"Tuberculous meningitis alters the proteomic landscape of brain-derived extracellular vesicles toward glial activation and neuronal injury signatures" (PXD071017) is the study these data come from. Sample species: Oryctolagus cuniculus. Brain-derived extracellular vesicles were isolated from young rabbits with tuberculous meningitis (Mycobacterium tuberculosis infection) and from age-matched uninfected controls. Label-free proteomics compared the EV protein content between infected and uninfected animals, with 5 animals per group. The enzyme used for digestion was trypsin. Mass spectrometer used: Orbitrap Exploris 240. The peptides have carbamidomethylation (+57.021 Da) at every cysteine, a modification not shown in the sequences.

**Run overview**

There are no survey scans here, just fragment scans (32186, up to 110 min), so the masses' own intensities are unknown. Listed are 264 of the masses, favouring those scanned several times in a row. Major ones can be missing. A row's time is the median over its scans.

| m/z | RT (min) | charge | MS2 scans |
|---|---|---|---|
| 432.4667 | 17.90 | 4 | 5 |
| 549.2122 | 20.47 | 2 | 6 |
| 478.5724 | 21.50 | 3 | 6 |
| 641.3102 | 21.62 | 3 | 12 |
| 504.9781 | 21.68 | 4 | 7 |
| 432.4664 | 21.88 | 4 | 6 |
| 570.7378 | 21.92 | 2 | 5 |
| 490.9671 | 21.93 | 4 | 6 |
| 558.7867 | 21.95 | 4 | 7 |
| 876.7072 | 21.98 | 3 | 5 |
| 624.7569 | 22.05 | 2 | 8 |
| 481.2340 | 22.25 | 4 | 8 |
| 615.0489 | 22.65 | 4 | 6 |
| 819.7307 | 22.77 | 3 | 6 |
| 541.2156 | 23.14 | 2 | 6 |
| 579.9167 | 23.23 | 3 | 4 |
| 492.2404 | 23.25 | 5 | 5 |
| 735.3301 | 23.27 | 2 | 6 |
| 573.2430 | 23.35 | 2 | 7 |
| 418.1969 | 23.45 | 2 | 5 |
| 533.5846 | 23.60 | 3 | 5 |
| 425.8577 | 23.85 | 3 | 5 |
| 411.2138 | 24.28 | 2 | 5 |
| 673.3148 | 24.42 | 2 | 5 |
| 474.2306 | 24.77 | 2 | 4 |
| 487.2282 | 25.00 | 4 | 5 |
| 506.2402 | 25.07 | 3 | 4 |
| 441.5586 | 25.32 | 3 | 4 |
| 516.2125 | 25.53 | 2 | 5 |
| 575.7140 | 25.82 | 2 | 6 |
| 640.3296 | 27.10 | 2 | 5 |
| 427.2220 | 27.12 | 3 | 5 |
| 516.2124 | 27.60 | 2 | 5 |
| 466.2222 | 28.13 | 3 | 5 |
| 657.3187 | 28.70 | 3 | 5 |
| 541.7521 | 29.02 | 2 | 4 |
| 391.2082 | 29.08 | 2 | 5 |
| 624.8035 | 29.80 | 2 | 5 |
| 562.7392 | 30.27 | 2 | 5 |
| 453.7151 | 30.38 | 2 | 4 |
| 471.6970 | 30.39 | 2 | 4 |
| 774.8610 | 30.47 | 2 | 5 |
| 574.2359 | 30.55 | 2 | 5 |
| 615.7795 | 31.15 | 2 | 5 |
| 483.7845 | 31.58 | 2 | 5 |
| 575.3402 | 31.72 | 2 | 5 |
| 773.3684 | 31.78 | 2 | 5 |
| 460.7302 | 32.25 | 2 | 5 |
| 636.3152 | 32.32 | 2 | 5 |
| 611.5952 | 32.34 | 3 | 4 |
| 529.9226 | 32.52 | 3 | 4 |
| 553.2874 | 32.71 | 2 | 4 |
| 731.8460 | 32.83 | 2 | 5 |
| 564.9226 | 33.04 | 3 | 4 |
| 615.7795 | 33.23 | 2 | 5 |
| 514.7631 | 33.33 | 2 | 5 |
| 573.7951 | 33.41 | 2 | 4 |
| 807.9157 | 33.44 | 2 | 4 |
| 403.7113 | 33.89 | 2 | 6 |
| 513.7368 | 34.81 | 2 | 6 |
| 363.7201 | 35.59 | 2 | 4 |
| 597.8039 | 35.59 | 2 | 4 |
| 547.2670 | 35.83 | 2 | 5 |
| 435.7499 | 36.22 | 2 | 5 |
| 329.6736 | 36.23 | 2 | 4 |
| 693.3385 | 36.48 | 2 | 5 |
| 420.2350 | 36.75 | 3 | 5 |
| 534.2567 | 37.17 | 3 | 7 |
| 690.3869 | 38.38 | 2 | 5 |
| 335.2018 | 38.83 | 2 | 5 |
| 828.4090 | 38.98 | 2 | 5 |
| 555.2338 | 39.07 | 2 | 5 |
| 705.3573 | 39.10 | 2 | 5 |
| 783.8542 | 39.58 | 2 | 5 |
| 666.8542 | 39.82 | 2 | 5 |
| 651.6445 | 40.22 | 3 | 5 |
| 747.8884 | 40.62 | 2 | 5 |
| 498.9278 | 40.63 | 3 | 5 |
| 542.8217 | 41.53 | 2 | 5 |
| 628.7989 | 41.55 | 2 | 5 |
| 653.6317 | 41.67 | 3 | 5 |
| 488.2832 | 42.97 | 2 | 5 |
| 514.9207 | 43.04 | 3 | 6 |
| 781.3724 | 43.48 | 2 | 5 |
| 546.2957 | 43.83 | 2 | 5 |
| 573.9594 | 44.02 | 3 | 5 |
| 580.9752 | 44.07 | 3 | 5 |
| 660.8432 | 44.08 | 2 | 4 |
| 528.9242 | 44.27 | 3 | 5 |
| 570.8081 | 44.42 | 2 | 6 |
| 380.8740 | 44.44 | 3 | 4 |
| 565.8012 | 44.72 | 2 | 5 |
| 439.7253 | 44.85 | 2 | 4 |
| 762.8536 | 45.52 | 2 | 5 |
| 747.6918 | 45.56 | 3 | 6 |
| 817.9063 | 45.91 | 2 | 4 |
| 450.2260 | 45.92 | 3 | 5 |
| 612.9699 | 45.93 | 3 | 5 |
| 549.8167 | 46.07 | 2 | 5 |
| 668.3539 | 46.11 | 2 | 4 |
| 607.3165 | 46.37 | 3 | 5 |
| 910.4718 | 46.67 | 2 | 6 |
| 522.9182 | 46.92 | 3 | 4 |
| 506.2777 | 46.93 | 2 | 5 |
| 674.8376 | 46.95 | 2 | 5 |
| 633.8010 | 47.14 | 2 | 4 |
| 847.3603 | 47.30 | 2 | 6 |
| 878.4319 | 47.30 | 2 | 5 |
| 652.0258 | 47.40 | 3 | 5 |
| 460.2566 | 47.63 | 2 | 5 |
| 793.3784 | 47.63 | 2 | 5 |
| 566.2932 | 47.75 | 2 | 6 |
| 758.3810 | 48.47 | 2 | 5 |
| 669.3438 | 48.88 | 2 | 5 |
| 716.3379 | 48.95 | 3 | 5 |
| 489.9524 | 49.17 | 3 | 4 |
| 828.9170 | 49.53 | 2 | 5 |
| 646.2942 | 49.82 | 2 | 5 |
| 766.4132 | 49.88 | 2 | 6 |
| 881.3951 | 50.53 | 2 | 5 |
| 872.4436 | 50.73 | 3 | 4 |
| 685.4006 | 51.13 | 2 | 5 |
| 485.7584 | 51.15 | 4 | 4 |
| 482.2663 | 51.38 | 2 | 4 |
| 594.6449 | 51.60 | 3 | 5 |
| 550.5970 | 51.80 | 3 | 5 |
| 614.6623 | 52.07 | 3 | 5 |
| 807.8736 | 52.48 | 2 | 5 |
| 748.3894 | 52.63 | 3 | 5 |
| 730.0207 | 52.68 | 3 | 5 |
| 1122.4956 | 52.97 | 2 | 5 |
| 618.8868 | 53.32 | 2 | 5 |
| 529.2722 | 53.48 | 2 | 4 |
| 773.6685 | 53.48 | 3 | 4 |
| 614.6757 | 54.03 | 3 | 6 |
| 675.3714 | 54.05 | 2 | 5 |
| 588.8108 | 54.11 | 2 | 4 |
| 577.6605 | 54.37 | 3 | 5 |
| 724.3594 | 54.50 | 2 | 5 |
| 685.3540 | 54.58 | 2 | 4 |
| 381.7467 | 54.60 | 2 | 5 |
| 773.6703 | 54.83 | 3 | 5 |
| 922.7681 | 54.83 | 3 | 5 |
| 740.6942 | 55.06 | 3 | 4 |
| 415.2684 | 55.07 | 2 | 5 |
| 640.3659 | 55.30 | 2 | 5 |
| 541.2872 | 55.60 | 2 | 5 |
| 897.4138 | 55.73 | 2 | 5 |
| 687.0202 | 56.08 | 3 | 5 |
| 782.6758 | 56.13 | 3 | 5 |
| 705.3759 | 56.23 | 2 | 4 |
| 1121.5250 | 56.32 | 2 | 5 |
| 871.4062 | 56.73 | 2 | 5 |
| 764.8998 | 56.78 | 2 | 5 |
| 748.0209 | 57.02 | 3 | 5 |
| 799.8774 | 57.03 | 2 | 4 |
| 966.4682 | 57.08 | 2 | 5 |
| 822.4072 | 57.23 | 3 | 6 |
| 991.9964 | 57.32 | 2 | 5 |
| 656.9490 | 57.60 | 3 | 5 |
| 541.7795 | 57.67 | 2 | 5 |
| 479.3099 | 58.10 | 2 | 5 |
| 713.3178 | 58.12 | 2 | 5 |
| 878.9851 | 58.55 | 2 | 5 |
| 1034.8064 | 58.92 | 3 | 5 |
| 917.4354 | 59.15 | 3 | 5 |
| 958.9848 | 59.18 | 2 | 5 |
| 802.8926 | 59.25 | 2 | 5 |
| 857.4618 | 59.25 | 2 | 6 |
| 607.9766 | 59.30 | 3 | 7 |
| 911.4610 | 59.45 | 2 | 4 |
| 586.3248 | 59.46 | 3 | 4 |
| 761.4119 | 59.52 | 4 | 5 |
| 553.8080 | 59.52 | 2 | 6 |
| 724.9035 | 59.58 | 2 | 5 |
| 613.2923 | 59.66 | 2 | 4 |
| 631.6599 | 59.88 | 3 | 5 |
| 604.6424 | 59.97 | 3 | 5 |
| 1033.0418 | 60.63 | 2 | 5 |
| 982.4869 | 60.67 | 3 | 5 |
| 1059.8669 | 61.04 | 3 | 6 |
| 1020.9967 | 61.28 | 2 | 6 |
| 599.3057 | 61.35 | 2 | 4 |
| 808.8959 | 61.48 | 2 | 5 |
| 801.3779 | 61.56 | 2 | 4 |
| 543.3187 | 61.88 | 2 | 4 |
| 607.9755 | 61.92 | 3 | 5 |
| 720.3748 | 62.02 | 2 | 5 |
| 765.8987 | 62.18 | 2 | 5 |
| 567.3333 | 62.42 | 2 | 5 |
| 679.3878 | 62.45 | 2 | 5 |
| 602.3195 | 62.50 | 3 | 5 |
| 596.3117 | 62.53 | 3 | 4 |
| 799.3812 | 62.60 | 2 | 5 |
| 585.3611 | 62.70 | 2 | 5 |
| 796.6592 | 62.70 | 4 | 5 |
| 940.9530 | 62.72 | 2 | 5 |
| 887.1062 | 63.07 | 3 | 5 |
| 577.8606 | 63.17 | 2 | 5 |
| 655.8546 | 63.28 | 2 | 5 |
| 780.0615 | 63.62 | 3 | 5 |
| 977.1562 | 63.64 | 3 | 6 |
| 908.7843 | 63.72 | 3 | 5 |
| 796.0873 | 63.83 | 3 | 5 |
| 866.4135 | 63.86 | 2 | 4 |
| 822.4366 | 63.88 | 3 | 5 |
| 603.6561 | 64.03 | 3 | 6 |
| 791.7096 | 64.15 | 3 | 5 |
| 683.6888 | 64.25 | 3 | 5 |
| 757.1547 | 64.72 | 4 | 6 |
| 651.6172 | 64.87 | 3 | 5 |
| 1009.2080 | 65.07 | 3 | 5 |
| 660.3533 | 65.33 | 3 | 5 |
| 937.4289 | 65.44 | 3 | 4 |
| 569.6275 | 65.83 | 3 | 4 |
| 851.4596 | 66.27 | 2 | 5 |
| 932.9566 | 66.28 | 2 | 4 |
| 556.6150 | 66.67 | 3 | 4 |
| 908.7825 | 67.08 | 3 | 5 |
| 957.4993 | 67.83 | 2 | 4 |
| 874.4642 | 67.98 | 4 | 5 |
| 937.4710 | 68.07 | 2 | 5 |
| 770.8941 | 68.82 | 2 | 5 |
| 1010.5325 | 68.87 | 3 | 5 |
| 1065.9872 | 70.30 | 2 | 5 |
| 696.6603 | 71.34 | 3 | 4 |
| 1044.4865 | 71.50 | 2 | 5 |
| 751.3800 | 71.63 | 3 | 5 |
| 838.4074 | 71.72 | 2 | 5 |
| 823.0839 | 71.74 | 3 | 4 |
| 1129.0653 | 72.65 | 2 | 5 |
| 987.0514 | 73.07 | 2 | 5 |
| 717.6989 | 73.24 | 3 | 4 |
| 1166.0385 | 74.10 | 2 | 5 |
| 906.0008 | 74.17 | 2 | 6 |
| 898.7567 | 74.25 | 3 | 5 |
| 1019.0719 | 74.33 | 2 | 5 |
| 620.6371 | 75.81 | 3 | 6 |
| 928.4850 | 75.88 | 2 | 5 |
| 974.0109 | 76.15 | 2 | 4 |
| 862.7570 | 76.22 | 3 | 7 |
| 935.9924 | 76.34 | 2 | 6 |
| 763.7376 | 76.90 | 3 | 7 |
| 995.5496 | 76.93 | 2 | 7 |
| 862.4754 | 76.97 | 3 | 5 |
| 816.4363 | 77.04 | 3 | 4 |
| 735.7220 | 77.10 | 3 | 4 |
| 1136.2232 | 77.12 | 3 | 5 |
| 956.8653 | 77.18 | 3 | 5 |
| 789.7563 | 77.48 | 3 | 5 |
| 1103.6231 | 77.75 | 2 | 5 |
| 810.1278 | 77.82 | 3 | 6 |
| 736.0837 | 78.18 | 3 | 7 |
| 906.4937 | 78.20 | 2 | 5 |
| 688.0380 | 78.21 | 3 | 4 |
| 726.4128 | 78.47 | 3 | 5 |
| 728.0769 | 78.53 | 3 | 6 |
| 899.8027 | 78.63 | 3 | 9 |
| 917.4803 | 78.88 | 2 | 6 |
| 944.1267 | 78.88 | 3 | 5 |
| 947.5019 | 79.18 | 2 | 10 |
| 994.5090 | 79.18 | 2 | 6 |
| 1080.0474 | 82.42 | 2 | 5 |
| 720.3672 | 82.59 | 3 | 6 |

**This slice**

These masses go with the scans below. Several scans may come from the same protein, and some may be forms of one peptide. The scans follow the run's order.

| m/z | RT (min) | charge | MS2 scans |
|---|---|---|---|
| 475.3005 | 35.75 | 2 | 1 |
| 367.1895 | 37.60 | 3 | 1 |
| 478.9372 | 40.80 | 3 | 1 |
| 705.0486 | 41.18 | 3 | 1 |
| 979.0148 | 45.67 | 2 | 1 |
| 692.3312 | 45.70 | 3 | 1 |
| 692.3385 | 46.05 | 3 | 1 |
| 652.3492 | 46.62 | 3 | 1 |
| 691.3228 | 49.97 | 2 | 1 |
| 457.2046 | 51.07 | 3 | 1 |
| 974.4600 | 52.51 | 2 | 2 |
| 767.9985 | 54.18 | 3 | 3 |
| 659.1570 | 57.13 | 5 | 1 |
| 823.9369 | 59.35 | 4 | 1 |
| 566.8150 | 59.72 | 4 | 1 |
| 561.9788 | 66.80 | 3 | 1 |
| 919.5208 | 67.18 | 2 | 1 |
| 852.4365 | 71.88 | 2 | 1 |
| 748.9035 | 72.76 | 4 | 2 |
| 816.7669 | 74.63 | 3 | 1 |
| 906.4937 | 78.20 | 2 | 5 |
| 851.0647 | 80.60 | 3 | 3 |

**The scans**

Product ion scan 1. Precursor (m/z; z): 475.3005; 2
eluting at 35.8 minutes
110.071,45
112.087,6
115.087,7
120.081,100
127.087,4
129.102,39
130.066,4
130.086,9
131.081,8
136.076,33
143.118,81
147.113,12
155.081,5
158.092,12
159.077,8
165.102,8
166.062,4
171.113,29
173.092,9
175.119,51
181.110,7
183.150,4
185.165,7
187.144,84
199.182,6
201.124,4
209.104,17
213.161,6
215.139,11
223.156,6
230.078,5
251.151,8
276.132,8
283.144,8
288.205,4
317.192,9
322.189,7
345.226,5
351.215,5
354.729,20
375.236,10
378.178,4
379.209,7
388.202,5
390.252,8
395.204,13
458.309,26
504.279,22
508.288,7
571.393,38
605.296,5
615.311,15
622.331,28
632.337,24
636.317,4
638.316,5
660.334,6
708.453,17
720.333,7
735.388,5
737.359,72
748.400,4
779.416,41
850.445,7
Identified fragments: 143.118 (a2) | 175.119 (y1) | 110.071 (imm. H) | 571.393 (y5) | 171.113 (b2) | 458.309 (y4) | 354.729 (y6 2+) | 708.453 (y6) | 158.092 (y1-NH3) | 390.252 (y7 2+) | 322.189 (internal AHI) | 379.209 (b4) | 112.087 (imm. R-NH3) | 351.215 (a4) | 345.226 (y3) | 288.205 (y2)
Proposed sequence: AVAHILGIR - 99%
Probable second peptide in the scan: TLDNLGYR, charge 2, m/z 476.25; its peaks: 215.139 (b2) | 395.204 (y3) | 508.288 (y4) | 622.331 (y5) | 737.359 (y6) | 850.445 (y7)

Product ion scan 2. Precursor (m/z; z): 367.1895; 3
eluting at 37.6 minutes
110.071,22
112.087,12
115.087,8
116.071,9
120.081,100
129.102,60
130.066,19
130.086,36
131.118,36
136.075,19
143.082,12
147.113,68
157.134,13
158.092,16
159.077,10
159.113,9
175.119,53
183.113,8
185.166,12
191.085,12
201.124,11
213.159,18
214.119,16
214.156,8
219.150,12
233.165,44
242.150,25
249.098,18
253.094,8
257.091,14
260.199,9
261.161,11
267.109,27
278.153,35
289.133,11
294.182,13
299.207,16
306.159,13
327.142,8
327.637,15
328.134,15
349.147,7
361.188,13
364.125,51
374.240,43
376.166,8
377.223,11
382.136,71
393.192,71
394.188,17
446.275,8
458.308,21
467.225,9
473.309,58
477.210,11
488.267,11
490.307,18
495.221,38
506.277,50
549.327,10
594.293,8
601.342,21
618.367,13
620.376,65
Identified fragments: 393.192 (y3) | 382.136 (b3) | 175.119 (y1) | 364.125 (b3-H2O) | 506.277 (y4) | 495.221 (b4) | 267.109 (b2) | 110.071 (imm. H) | 249.098 (b2-H2O) | 158.092 (y1-NH3) | 306.159 (y2) | 361.188 (prec-H2O 3+) | 112.087 (imm. R-NH3) | 289.133 (y2-NH3) | 488.267 (y4-H2O) | 477.210 (b4-H2O) | 467.225 (a4) | 376.166 (y3-NH3) | 594.293 (b5)
Proposed sequence: EHDLVLSMR - 99%

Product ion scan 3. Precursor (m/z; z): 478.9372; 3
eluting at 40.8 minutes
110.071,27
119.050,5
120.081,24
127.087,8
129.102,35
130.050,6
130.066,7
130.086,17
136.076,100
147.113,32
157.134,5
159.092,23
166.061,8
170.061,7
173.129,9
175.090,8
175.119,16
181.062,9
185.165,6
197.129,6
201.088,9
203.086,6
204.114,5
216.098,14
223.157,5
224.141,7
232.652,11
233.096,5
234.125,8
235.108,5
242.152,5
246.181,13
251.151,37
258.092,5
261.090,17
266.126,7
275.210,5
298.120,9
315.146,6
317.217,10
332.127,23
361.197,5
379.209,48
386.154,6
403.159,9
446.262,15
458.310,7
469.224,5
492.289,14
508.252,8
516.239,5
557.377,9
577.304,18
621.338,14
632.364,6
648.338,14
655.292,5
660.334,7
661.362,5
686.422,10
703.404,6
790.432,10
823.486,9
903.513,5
Identified fragments: 110.071 (imm. H) | 175.119 (y1) | 686.422 (y6) | 823.486 (y7) | 557.377 (y5) | 458.310 (y4) | 661.362 (y11 2+)
Proposed sequence: LPCQLHEVIVAR - 90%
Probable second peptide in the scan: IHQIEYAMEAVK, charge 3, m/z 477.91; its peaks: 147.113 (y1) | 246.181 (y2) | 251.151 (b2) | 317.217 (y3) | 379.209 (b3) | 446.262 (y4) | 577.304 (y5) | 621.338 (b5) | 648.338 (y6)

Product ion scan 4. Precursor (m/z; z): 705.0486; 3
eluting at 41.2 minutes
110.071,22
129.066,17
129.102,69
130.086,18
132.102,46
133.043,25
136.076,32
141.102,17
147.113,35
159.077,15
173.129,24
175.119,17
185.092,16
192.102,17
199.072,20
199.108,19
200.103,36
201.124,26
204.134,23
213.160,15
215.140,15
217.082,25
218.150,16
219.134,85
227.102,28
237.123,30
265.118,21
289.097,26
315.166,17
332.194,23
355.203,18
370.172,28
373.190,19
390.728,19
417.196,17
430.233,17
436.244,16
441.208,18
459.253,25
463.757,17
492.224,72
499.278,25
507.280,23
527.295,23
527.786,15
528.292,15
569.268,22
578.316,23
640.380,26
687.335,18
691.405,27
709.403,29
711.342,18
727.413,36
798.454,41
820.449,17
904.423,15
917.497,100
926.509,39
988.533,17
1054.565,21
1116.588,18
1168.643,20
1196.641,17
Identified fragments: 917.497 (y9) | 129.102 (y1-H2O) | 798.454 (b7) | 926.509 (b8) | 727.413 (b6) | 200.103 (internal AGA) | 147.113 (y1) | 709.403 (b6-H2O) | 691.405 (y7) | 640.380 (b5) | 459.253 (y9 2+) | 499.278 (b9 2+) | 507.280 (y5) | 578.316 (y6) | 527.295 (b4) | 1054.565 (b10) | 1168.643 (a12) | 390.728 (b7-H2O 2+) | 355.203 (b6-H2O 2+) | 1116.588 (y12) | 130.086 (y1-NH3) | 463.757 (b8 2+) | 988.533 (y10) | 1196.641 (b12) | 820.449 (y8) | 436.244 (y4) | 528.292 (b10 2+ M+1) | 527.786 (b10 2+)
Proposed sequence: RLQELSAQAGAAPELAATTSK - 99%

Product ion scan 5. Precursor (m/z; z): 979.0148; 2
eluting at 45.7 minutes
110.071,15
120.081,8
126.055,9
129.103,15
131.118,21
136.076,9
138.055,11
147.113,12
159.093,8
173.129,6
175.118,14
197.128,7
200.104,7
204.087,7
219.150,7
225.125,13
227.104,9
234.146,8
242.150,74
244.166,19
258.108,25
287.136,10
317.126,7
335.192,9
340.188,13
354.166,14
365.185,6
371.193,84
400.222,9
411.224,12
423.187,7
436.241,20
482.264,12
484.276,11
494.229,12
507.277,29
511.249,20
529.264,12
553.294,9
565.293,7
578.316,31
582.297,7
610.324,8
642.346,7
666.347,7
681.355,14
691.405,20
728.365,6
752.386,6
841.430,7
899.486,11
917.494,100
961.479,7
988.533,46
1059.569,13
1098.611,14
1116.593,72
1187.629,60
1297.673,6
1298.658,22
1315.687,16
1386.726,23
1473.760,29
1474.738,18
Against scan 4, the neutral mass is about 156.11 Da lighter. Shared peaks include that scan's y1, y4, y5, y6, y7, y9, y10 and y12. Shifted by that mass: that scan's b4 to 371.193 (b3 here), b5 to 484.276 (b4 here), b7 to 642.346 (b6 here).
Identified fragments: 917.494 (y9) | 371.193 (b3) | 242.150 (b2) | 1116.593 (y12) | 1187.629 (y13) | 988.533 (y10) | 578.316 (y6) | 1473.760 (y16) | 507.277 (y5) | 258.108 (internal QE) | 1386.726 (y15) | 1298.658 (y14-NH3) | 691.405 (y7) | 436.241 (y4) | 1315.687 (y14) | 129.103 (y1-H2O) | 354.166 (b3-NH3) | 1059.569 (y11) | 225.125 (b2-NH3) | 340.188 (internal PEL) | 411.224 (internal APEL) | 482.264 (internal PELAA) | 147.113 (y1) | 899.486 (y9-H2O) | 484.276 (b4) | 287.136 (internal SAQ) | 553.294 (b5-H2O) | 335.192 (y3) | 400.222 (internal LSAQ) | 227.104 (internal PE) | 234.146 (y2) | 642.346 (b6) | 200.104 (internal AQ) | 1297.673 (y14-H2O)
Proposed sequence: LQELSAQAGAAPELAATTSK - 99%

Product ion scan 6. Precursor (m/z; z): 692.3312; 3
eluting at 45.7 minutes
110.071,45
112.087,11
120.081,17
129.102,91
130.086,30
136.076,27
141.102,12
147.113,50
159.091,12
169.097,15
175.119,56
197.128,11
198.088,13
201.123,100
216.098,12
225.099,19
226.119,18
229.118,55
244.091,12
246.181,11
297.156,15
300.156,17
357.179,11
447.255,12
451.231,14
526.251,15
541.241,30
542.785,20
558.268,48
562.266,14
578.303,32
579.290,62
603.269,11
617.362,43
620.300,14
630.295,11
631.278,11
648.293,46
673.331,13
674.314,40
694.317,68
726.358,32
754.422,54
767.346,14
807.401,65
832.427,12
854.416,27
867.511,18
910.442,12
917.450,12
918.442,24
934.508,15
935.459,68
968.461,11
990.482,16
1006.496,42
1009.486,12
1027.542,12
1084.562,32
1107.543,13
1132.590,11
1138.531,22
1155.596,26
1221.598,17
Identified fragments: 694.317 (y5) | 935.459 (y7) | 807.401 (y6) | 579.290 (y4) | 175.119 (y1) | 558.268 (b4) | 1006.496 (y8) | 726.358 (b6) | 541.241 (b4-NH3) | 854.416 (b7) | 918.442 (y7-NH3) | 226.119 (y3 2+) | 120.081 (imm. F) | 1221.598 (y10) | 526.251 (b9-H2O 2+) | 297.156 (internal PAQ) | 451.231 (y3) | 562.266 (y4-NH3) | 1107.543 (y9) | 917.450 (y7-H2O) | 159.091 (imm. W) | 968.461 (b8) | 112.087 (imm. R-NH3)
Proposed sequence: KWENPAQNTAQLDQFER - 90%
Probable second peptide in the scan: DLAGCIHGLSNVK, charge 2, m/z 692.36; its peaks: 147.113 (y1) | 229.118 (b2) | 246.181 (y2) | 300.156 (b3) | 357.179 (b4) | 447.255 (y4) | 617.362 (y6) | 630.295 (b6) | 754.422 (y7) | 867.511 (y8) | 1027.542 (y9) | 1084.562 (y10) | 1138.531 (b11) | 1155.596 (y11)

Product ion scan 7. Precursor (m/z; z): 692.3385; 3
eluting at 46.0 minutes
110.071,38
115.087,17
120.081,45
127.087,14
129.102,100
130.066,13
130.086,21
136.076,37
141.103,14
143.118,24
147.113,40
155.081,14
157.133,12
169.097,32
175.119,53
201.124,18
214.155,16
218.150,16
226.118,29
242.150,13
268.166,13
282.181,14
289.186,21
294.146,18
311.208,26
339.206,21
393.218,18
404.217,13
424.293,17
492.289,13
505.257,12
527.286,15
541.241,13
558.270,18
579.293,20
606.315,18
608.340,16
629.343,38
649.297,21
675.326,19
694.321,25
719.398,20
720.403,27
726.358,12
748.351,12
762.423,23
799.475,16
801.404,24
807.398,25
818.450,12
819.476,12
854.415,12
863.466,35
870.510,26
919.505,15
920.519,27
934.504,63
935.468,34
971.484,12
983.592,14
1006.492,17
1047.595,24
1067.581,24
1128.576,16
The same precursor as scan 6 and at about the same time. Recurring here: scan 6's b7, y1, y3 2+, y4, y5, y6, y7 and y8.
Identified fragments: 175.119 (y1) | 120.081 (imm. F) | 935.468 (y7) | 226.118 (y3 2+) | 807.398 (y6) | 694.321 (y5) | 579.293 (y4) | 675.326 (y11 2+) | 558.270 (b4) | 1006.492 (y8) | 541.241 (b4-NH3) | 854.415 (b7) | 726.358 (b6)
Proposed sequence: KWENPAQNTAQLDQFER - 99%

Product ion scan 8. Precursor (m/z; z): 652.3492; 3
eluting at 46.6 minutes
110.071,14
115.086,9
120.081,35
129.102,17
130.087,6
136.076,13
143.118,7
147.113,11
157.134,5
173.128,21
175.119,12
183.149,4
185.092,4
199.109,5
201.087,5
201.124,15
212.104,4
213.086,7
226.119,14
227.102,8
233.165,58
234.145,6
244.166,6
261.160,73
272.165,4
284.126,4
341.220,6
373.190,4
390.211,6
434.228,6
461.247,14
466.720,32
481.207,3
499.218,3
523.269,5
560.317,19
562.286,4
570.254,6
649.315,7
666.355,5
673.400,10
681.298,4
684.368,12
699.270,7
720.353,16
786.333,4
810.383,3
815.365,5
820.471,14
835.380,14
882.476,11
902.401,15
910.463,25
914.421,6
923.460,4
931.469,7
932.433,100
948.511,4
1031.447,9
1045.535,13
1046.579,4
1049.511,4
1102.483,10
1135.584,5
Identified fragments: 120.081 (imm. F) | 910.463 (b8) | 560.317 (y6) | 461.247 (y5) | 820.471 (y8) | 684.368 (b6) | 175.119 (y1) | 673.400 (y7) | 666.355 (b6-H2O) | 1135.584 (b10)
Proposed sequence: RPTELSPEPQFIVGGATR - 90%
Probable second peptide in the scan: FLIPNASQAESK, charge 2, m/z 652.84; its peaks: 147.113 (y1) | 234.145 (y2) | 261.160 (b2) | 434.228 (y4) | 562.286 (y5) | 649.315 (y6) | 720.353 (y7)

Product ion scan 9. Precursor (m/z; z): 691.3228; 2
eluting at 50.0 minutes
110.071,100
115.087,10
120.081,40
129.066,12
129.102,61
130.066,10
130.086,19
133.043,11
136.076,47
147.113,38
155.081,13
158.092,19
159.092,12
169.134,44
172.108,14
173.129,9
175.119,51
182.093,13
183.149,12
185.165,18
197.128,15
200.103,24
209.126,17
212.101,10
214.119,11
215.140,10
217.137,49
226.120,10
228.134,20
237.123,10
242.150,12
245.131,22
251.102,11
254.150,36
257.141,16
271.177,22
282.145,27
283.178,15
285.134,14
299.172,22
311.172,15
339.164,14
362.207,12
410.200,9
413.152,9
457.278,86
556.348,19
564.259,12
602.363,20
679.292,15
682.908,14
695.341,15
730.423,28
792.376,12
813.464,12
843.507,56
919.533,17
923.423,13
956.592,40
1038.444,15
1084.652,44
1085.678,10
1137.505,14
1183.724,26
Identified fragments: 129.102 (y1-H2O) | 217.137 (a2) | 147.113 (y1) | 245.131 (b2) | 130.086 (y1-NH3) | 679.292 (y7) | 1038.444 (y10) | 1137.505 (y11) | 923.423 (y9) | 792.376 (y8) | 564.259 (y6) | 362.207 (y4)
Proposed sequence: IMVDMLDSDGTGK - 99%
Probable second peptide in the scan: QAVQILQQVTVR, charge 2, m/z 691.91; its peaks: 175.119 (y1) | 200.103 (b2) | 299.172 (b3) | 602.363 (y5) | 730.423 (y6) | 843.507 (y7) | 956.592 (y8) | 1084.652 (y9) | 1183.724 (y10)

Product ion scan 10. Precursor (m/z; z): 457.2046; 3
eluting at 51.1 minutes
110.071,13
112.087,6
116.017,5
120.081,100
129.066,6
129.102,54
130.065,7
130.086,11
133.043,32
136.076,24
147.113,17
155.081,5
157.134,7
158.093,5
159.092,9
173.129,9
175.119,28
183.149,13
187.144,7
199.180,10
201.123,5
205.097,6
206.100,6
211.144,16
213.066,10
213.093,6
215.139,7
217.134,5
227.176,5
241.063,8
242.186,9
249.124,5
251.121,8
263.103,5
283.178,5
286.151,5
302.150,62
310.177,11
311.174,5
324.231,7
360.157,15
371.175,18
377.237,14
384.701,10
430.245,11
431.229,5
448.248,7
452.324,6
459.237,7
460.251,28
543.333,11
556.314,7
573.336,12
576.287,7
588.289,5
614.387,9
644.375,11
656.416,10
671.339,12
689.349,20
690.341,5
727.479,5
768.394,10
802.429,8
Identified fragments: 120.081 (imm. F) | 133.043 (imm. C(cam)) | 175.119 (y1) | 689.349 (y5) | 110.071 (imm. H) | 671.339 (y5-H2O) | 251.121 (a2) | 802.429 (y6) | 112.087 (imm. R-NH3) | 158.093 (y1-NH3) | 588.289 (y4)
Proposed sequence: MFECITEHFR - 90%

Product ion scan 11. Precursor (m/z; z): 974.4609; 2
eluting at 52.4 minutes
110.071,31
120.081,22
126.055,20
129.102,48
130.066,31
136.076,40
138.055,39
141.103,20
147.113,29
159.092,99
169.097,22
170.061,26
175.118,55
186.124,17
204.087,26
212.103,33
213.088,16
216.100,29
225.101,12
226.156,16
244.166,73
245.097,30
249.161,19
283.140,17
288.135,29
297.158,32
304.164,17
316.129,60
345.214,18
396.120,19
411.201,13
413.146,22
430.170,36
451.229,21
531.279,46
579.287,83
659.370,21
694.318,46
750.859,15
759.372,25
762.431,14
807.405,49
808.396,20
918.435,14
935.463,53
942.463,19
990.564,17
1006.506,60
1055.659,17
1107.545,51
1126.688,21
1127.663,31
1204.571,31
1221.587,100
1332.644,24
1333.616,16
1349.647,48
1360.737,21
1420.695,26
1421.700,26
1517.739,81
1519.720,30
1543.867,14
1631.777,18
Identified fragments: 1221.587 (y10) | 159.092 (imm. W) | 579.287 (y4) | 1517.739 (y13) | 1006.506 (y8) | 316.129 (b2) | 175.118 (y1) | 935.463 (y7) | 1107.545 (y9) | 807.405 (y6) | 1349.647 (y11) | 694.318 (y5) | 430.170 (b3) | 212.103 (internal NP) | 297.158 (internal PAQ) | 1204.571 (y10-NH3) | 288.135 (a2) | 216.100 (internal NT) | 1421.700 (y12 M+1) | 1420.695 (y12) | 759.372 (y13 2+) | 1332.644 (y11-NH3) | 120.081 (imm. F) | 169.097 (internal PA) | 413.146 (b3-NH3) | 451.229 (y3) | 141.103 (internal PA-CO) | 1631.777 (y14) | 283.140 (internal NPA) | 304.164 (y2) | 750.859 (y13-NH3 2+) | 918.435 (y7-NH3) | 411.201 (internal NPAQ)
Proposed sequence: WENPAQNTAQLDQFER via the M+1 peak - 99%

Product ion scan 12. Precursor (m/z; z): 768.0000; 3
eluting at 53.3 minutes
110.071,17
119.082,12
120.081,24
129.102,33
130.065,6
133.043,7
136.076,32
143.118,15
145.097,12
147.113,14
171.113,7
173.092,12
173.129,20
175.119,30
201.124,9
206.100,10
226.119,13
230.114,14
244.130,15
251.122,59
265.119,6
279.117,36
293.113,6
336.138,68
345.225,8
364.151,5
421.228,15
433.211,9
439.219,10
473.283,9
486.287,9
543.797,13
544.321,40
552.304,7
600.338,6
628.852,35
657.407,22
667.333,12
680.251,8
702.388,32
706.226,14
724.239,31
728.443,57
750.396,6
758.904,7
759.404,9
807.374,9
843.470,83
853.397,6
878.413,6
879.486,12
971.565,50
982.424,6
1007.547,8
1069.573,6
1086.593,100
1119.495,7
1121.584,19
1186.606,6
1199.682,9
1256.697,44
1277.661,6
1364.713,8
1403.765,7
Identified fragments: no ion series assigned
Proposed sequence: unidentified
Some peaks fit a peptide that may have been co-isolated: MFGIDKDAIAQAVR, charge 2, m/z 767.91; its peaks: 175.119 (y1) | 279.117 (b2) | 336.138 (b3) | 345.225 (y3) | 473.283 (y4) | 544.321 (y5) | 657.407 (y6) | 728.443 (y7) | 807.374 (b7) | 843.470 (y8) | 878.413 (b8) | 971.565 (y9) | 1086.593 (y10) | 1199.682 (y11) | 1256.697 (y12) | 1403.765 (y13)

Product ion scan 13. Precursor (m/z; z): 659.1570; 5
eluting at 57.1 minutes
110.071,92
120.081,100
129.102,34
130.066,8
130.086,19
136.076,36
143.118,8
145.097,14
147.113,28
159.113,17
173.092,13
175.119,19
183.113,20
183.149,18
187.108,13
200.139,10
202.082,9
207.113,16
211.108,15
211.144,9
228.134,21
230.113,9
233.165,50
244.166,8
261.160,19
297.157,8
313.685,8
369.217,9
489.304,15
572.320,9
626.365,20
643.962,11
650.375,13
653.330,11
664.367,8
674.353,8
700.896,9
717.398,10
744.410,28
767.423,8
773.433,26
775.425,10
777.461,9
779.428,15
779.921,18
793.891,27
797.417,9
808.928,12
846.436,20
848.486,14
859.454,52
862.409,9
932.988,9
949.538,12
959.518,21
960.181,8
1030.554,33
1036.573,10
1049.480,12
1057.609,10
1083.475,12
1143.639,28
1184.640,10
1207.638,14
Identified fragments: 120.081 (imm. F) | 110.071 (imm. H) | 859.454 (b15-NH3 2+) | 129.102 (y1-H2O) | 147.113 (y1) | 773.433 (y7) | 228.134 (b2) | 626.365 (y6) | 130.086 (y1-NH3) | 211.108 (b2-NH3) | 489.304 (y5) | 145.097 (y3 2+) | 200.139 (a2) | 313.685 (y6 2+) | 960.181 (y26 3+) | 674.353 (y13 2+) | 297.157 (b3-H2O)
Proposed sequence: LNSVQNSERPLFLVHPIEGSTTVFHSLAAK - 90%
Probable second peptide in the scan: LFTESTGVLALEDKELGR, charge 3, m/z 660.02; its peaks: 175.119 (y1) | 261.160 (b2) | 846.436 (y7) | 959.518 (y8) | 1030.554 (y9) | 1143.639 (y10)

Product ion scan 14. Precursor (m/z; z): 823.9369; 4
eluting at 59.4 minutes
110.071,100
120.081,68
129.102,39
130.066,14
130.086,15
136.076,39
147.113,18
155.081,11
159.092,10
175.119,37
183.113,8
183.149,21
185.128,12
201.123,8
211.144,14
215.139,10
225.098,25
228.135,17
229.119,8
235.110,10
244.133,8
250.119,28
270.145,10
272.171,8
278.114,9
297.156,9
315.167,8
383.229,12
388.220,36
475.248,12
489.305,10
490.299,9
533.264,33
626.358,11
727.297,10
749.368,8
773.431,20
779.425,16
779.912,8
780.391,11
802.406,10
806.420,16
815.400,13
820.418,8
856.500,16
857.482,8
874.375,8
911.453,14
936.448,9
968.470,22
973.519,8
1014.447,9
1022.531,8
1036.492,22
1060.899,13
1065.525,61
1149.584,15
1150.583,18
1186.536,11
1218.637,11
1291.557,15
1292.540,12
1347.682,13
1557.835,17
Against scan 13, this peptide measures about 0.97 Da heavier. Recurring here: that scan's b2, y1, y5, y6 and y7.
Identified fragments: 110.071 (imm. H) | 120.081 (imm. F) | 129.102 (y1-H2O) | 773.431 (y7) | 147.113 (y1) | 1557.835 (y15) | 228.135 (b2) | 779.425 (y15 2+) | 130.086 (y1-NH3) | 1347.682 (y13) | 1218.637 (y12) | 626.358 (y6) | 489.305 (y5) | 297.156 (b3-H2O) | 201.123 (y2-NH3) | 1022.531 (y28 3+) | 315.167 (b3) | 973.519 (b17 2+)
Proposed sequence: LNSVQN[Deamidated]SERPLFLVHPIEGSTTVFHSLAAK - 80%; else LNSVQ[Deamidated]NSERPLFLVHPIEGSTTVFHSLAAK - 5%

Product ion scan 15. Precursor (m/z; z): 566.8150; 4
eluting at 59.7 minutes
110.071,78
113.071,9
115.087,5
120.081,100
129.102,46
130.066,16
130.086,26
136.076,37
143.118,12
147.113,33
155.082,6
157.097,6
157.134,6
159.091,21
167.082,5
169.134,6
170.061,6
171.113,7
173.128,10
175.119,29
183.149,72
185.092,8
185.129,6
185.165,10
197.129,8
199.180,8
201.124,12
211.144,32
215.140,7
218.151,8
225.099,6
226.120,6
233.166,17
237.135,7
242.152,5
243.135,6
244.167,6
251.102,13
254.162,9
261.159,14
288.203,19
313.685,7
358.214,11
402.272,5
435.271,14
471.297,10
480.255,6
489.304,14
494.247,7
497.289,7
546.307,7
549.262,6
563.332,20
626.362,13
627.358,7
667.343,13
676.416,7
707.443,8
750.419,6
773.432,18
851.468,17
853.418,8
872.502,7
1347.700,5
Against scan 13, the neutral mass is about 1027.52 Da lighter. The peaks in common include scan 13's y1, y5, y6, y6 2+ and y7.
Identified fragments: 120.081 (imm. F) | 110.071 (imm. H) | 183.149 (a2) | 129.102 (y1-H2O) | 147.113 (y1) | 211.144 (b2) | 130.086 (y1-NH3) | 773.432 (y7) | 233.166 (internal LF-CO) | 261.159 (internal LF) | 489.304 (y5) | 626.362 (y6) | 201.124 (y2-NH3) | 358.214 (b3) | 471.297 (b4) | 218.151 (y2) | 215.140 (internal IE-CO) | 313.685 (y6 2+) | 872.502 (y8) | 237.135 (internal VH) | 497.289 (internal FLVH) | 243.135 (internal IE) | 157.134 (internal LA-CO) | 225.099 (internal HS) | 185.129 (internal LA) | 1347.700 (y13) | 402.272 (y4)
Proposed sequence: PLFLVHPIEGSTTVFHSLAAK - 99%

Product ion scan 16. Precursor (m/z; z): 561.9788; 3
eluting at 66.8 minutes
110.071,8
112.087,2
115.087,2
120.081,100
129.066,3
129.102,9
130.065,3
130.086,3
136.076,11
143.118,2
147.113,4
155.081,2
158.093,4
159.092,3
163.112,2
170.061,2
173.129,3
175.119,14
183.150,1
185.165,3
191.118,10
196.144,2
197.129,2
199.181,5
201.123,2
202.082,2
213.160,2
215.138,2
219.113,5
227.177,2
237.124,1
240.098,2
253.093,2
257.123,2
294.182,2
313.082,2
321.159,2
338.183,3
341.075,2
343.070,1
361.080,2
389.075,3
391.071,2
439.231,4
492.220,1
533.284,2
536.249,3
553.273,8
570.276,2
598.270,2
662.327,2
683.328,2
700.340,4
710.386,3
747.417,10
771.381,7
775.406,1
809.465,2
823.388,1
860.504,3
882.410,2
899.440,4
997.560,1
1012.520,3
Identified fragments: 120.081 (imm. F) | 175.119 (y1) | 747.417 (y6) | 110.071 (imm. H) | 199.181 (a2) | 158.093 (y1-NH3) | 860.504 (y7) | 215.138 (internal LT) | 197.129 (internal LT-H2O) | 227.177 (b2) | 112.087 (imm. R-NH3) | 997.560 (y8)
Proposed sequence: ILLTDMHLPSFQLR - 90%

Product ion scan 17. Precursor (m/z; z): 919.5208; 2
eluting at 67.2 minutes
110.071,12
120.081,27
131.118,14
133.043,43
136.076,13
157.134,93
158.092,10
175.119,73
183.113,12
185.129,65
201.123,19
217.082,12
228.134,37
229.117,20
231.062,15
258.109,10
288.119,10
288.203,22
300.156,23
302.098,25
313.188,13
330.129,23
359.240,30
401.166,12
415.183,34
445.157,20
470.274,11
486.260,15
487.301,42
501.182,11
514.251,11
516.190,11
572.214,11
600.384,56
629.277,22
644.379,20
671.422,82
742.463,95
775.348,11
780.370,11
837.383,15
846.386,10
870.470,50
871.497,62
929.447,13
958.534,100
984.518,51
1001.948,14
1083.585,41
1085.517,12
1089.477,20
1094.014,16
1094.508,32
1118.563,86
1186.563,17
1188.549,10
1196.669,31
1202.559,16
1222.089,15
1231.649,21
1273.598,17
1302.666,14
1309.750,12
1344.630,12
Identified fragments: 175.119 (y1) | 984.518 (y9) | 870.470 (y8) | 1083.585 (y10) | 228.134 (b2) | 1196.669 (y11) | 644.379 (y6) | 1309.750 (y12) | 158.092 (y1-NH3)
Proposed sequence: LNLSTLLVNPEGPTLTR - 99%
Probable second peptide in the scan: LADDVDLEQVANETHGHVGADLAALCSEAALQAIR, charge 4, m/z 918.95; its peaks: 185.129 (b2) | 288.203 (y2) | 300.156 (b3) | 359.240 (y3) | 415.183 (b4) | 487.301 (y4) | 514.251 (b5) | 600.384 (y5) | 629.277 (b6) | 671.422 (y6) | 742.463 (y7) | 871.497 (y8) | 958.534 (y9) | 1118.563 (y10) | 1231.649 (y11)

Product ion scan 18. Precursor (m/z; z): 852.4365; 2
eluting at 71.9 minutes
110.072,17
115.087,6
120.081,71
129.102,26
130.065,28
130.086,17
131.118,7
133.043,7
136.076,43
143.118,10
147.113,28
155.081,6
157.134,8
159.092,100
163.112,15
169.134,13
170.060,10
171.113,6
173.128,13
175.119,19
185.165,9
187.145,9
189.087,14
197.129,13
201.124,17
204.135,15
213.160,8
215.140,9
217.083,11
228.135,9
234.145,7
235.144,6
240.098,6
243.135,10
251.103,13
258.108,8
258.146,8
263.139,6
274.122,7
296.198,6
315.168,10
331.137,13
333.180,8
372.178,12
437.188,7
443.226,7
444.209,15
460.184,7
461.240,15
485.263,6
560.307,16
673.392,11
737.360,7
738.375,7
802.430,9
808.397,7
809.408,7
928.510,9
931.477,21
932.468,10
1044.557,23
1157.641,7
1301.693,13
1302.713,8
Identified fragments: 159.092 (imm. W) | 147.113 (y1) | 129.102 (y1-H2O) | 1044.557 (y9) | 931.477 (y8) | 130.086 (y1-NH3) | 560.307 (y5) | 444.209 (y4-NH3) | 204.135 (y2) | 461.240 (y4) | 189.087 (a2) | 1301.693 (y12) | 372.178 (internal LEE) | 673.392 (y6) | 217.083 (b2) | 315.168 (y3-H2O) | 802.430 (y7) | 258.146 (internal GSL) | 333.180 (y3) | 1157.641 (y10) | 443.226 (y4-H2O) | 460.184 (b4) | 485.263 (internal LLEE)
Proposed sequence: SEWGSLLEELVQEGK - 90%

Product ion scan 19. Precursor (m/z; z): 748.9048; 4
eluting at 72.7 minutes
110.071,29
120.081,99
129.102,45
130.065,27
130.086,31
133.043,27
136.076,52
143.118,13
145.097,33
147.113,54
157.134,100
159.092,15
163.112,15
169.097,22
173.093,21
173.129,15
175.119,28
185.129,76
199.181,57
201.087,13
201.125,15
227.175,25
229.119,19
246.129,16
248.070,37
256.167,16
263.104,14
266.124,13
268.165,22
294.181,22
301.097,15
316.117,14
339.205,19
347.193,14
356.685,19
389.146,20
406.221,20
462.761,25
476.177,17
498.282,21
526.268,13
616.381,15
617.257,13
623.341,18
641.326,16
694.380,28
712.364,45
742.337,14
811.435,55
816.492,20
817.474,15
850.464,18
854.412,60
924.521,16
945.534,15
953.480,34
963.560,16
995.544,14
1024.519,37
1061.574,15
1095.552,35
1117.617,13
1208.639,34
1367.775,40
Identified fragments: 157.134 (a2) | 120.081 (imm. F) | 185.129 (b2) | 147.113 (y1) | 129.102 (y1-H2O) | 1367.775 (y13) | 1208.639 (b22-H2O 2+) | 130.086 (y1-NH3) | 110.071 (imm. H) | 133.043 (imm. C(cam)) | 389.146 (internal CLD) | 850.464 (y8) | 963.560 (y9) | 945.534 (y9-H2O) | 347.193 (y3) | 1117.617 (y20 2+)
Proposed sequence: IASCLDVLDLFLHQPHAVLGSFVLAEK - 90%
Probable second peptide in the scan: IIPAVASTNAVIAAVCATEVFK, charge 3, m/z 749.08; its peaks: 227.175 (b2) | 294.181 (y2) | 623.341 (y5) | 694.380 (y6) | 854.412 (y7) | 953.480 (y8) | 1024.519 (y9) | 1095.552 (y10)

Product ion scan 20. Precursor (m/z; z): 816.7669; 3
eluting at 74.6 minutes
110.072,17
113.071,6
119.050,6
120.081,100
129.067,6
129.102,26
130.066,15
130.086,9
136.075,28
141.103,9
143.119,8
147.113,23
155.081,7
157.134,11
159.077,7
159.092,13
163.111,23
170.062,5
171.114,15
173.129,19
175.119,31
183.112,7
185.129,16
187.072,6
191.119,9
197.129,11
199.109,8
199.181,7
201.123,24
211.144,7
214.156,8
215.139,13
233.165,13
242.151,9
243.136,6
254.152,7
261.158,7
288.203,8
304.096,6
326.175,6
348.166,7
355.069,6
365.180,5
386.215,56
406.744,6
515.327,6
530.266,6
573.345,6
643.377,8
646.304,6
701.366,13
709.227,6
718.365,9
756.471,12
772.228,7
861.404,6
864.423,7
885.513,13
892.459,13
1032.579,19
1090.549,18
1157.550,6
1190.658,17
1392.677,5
Identified fragments: 120.081 (imm. F) | 175.119 (y1) | 1032.579 (y8) | 1190.658 (y10) | 233.165 (a2) | 885.513 (y7) | 756.471 (y6) | 242.151 (internal LAG) | 643.377 (y5) | 288.203 (y2) | 261.158 (b2) | 515.327 (y4) | 573.345 (b5)
Proposed sequence: LFAQLAGEDAEISAFELQNILR - 90%

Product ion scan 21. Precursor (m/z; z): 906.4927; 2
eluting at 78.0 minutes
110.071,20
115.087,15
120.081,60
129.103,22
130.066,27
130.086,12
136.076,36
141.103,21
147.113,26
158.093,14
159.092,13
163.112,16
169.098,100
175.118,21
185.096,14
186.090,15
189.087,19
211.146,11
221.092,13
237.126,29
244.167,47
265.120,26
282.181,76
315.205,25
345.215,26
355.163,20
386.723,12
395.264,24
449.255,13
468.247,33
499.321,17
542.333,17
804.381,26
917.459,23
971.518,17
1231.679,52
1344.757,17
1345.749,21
Identified fragments: no ion series assigned
Proposed sequence: unassigned

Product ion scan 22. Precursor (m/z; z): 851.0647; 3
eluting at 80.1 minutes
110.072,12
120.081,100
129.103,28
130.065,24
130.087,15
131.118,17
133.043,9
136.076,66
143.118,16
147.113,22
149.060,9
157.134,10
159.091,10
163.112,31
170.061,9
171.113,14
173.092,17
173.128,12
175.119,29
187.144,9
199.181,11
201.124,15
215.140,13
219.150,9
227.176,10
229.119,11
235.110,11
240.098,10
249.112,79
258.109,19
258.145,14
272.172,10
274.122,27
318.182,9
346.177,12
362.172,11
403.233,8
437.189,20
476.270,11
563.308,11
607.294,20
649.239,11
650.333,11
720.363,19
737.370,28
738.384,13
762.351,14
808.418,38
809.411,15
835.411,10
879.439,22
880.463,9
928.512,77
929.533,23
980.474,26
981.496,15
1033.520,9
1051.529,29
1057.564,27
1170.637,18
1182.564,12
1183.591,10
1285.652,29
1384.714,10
Identified fragments: no ion series assigned
Proposed sequence: none found
Some peaks fit a peptide that may have been co-isolated: LCYVALDFEQEMATAASSSSLEK, charge 3, m/z 850.73; its peaks: 147.113 (y1) | 274.122 (b2) | 437.189 (b3) | 476.270 (y4) | 607.294 (b5) | 650.333 (y6) | 737.370 (y7) | 879.439 (y9) | 1051.529 (y11) | 1182.564 (y12)

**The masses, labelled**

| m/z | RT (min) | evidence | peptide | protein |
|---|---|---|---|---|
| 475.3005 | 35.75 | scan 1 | AVAHILGIR | FASN |
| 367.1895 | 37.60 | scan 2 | EHDLVLSMR | FASN |
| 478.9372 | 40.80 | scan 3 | LPCQLHEVIVAR | CAPN2 |
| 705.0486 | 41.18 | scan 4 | RLQELSAQAGAAPELAATTSK | FASN |
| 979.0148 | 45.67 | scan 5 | LQELSAQAGAAPELAATTSK | FASN |
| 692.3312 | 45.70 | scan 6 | KWENPAQNTAQLDQFER | a variant or close relative of PRKACB |
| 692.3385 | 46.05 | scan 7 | KWENPAQNTAQLDQFER | a variant or close relative of PRKACB |
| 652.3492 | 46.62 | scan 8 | RPTELSPEPQFIVGGATR | CAPN2 |
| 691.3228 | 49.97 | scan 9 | IMVDMLDSDGTGK | CAPN2 |
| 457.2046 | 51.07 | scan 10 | MFECITEHFR | Pyridoxal phosphatase (A0A5F9CEN7) |
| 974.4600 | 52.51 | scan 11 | WENPAQNTAQLDQFER via the M+1 peak | a variant or close relative of PRKACB |
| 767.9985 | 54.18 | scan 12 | unknown | - |
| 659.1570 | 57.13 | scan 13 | LNSVQNSERPLFLVHPIEGSTTVFHSLAAK | FASN |
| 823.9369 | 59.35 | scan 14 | LNSVQN[Deamidated]SERPLFLVHPIEGSTTVFHSLAAK (site uncertain) | FASN |
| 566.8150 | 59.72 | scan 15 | PLFLVHPIEGSTTVFHSLAAK | FASN |
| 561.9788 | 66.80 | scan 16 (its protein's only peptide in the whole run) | ILLTDMHLPSFQLR | TCP11L1 (rests on one peptide) |
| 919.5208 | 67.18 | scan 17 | LNLSTLLVNPEGPTLTR | FASN |
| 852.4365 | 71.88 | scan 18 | SEWGSLLEELVQEGK | Phosphofructokinase domain-containing protein (G1TK32) |
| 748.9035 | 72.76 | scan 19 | IASCLDVLDLFLHQPHAVLGSFVLAEK | FASN |
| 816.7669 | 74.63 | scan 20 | LFAQLAGEDAEISAFELQNILR | CAPN2 |
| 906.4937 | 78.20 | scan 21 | unknown | - |
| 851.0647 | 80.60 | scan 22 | unknown | - |

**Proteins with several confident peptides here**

- Scans 1, 2, 4, 5, 13, 14, 15, 17 and 19: 8 peptides of Fatty acid synthase (FASN, T2FI70). These scans cover residues 88-114, 131-139, 170-178, 187-207 and 218-264 of its 269 residues.
- Scans 3, 8, 9 and 20: 4 peptides of Calpain-2 catalytic subunit (CAPN2, G1TKY3). These scans cover residues 209-226, 669-690, 711-723 and 770-781 of its 832 residues.
- Scans 6, 7 and 11: 2 peptides of cAMP-dependent protein kinase (PRKACB, A0A5F9DCK4) or of its close relatives.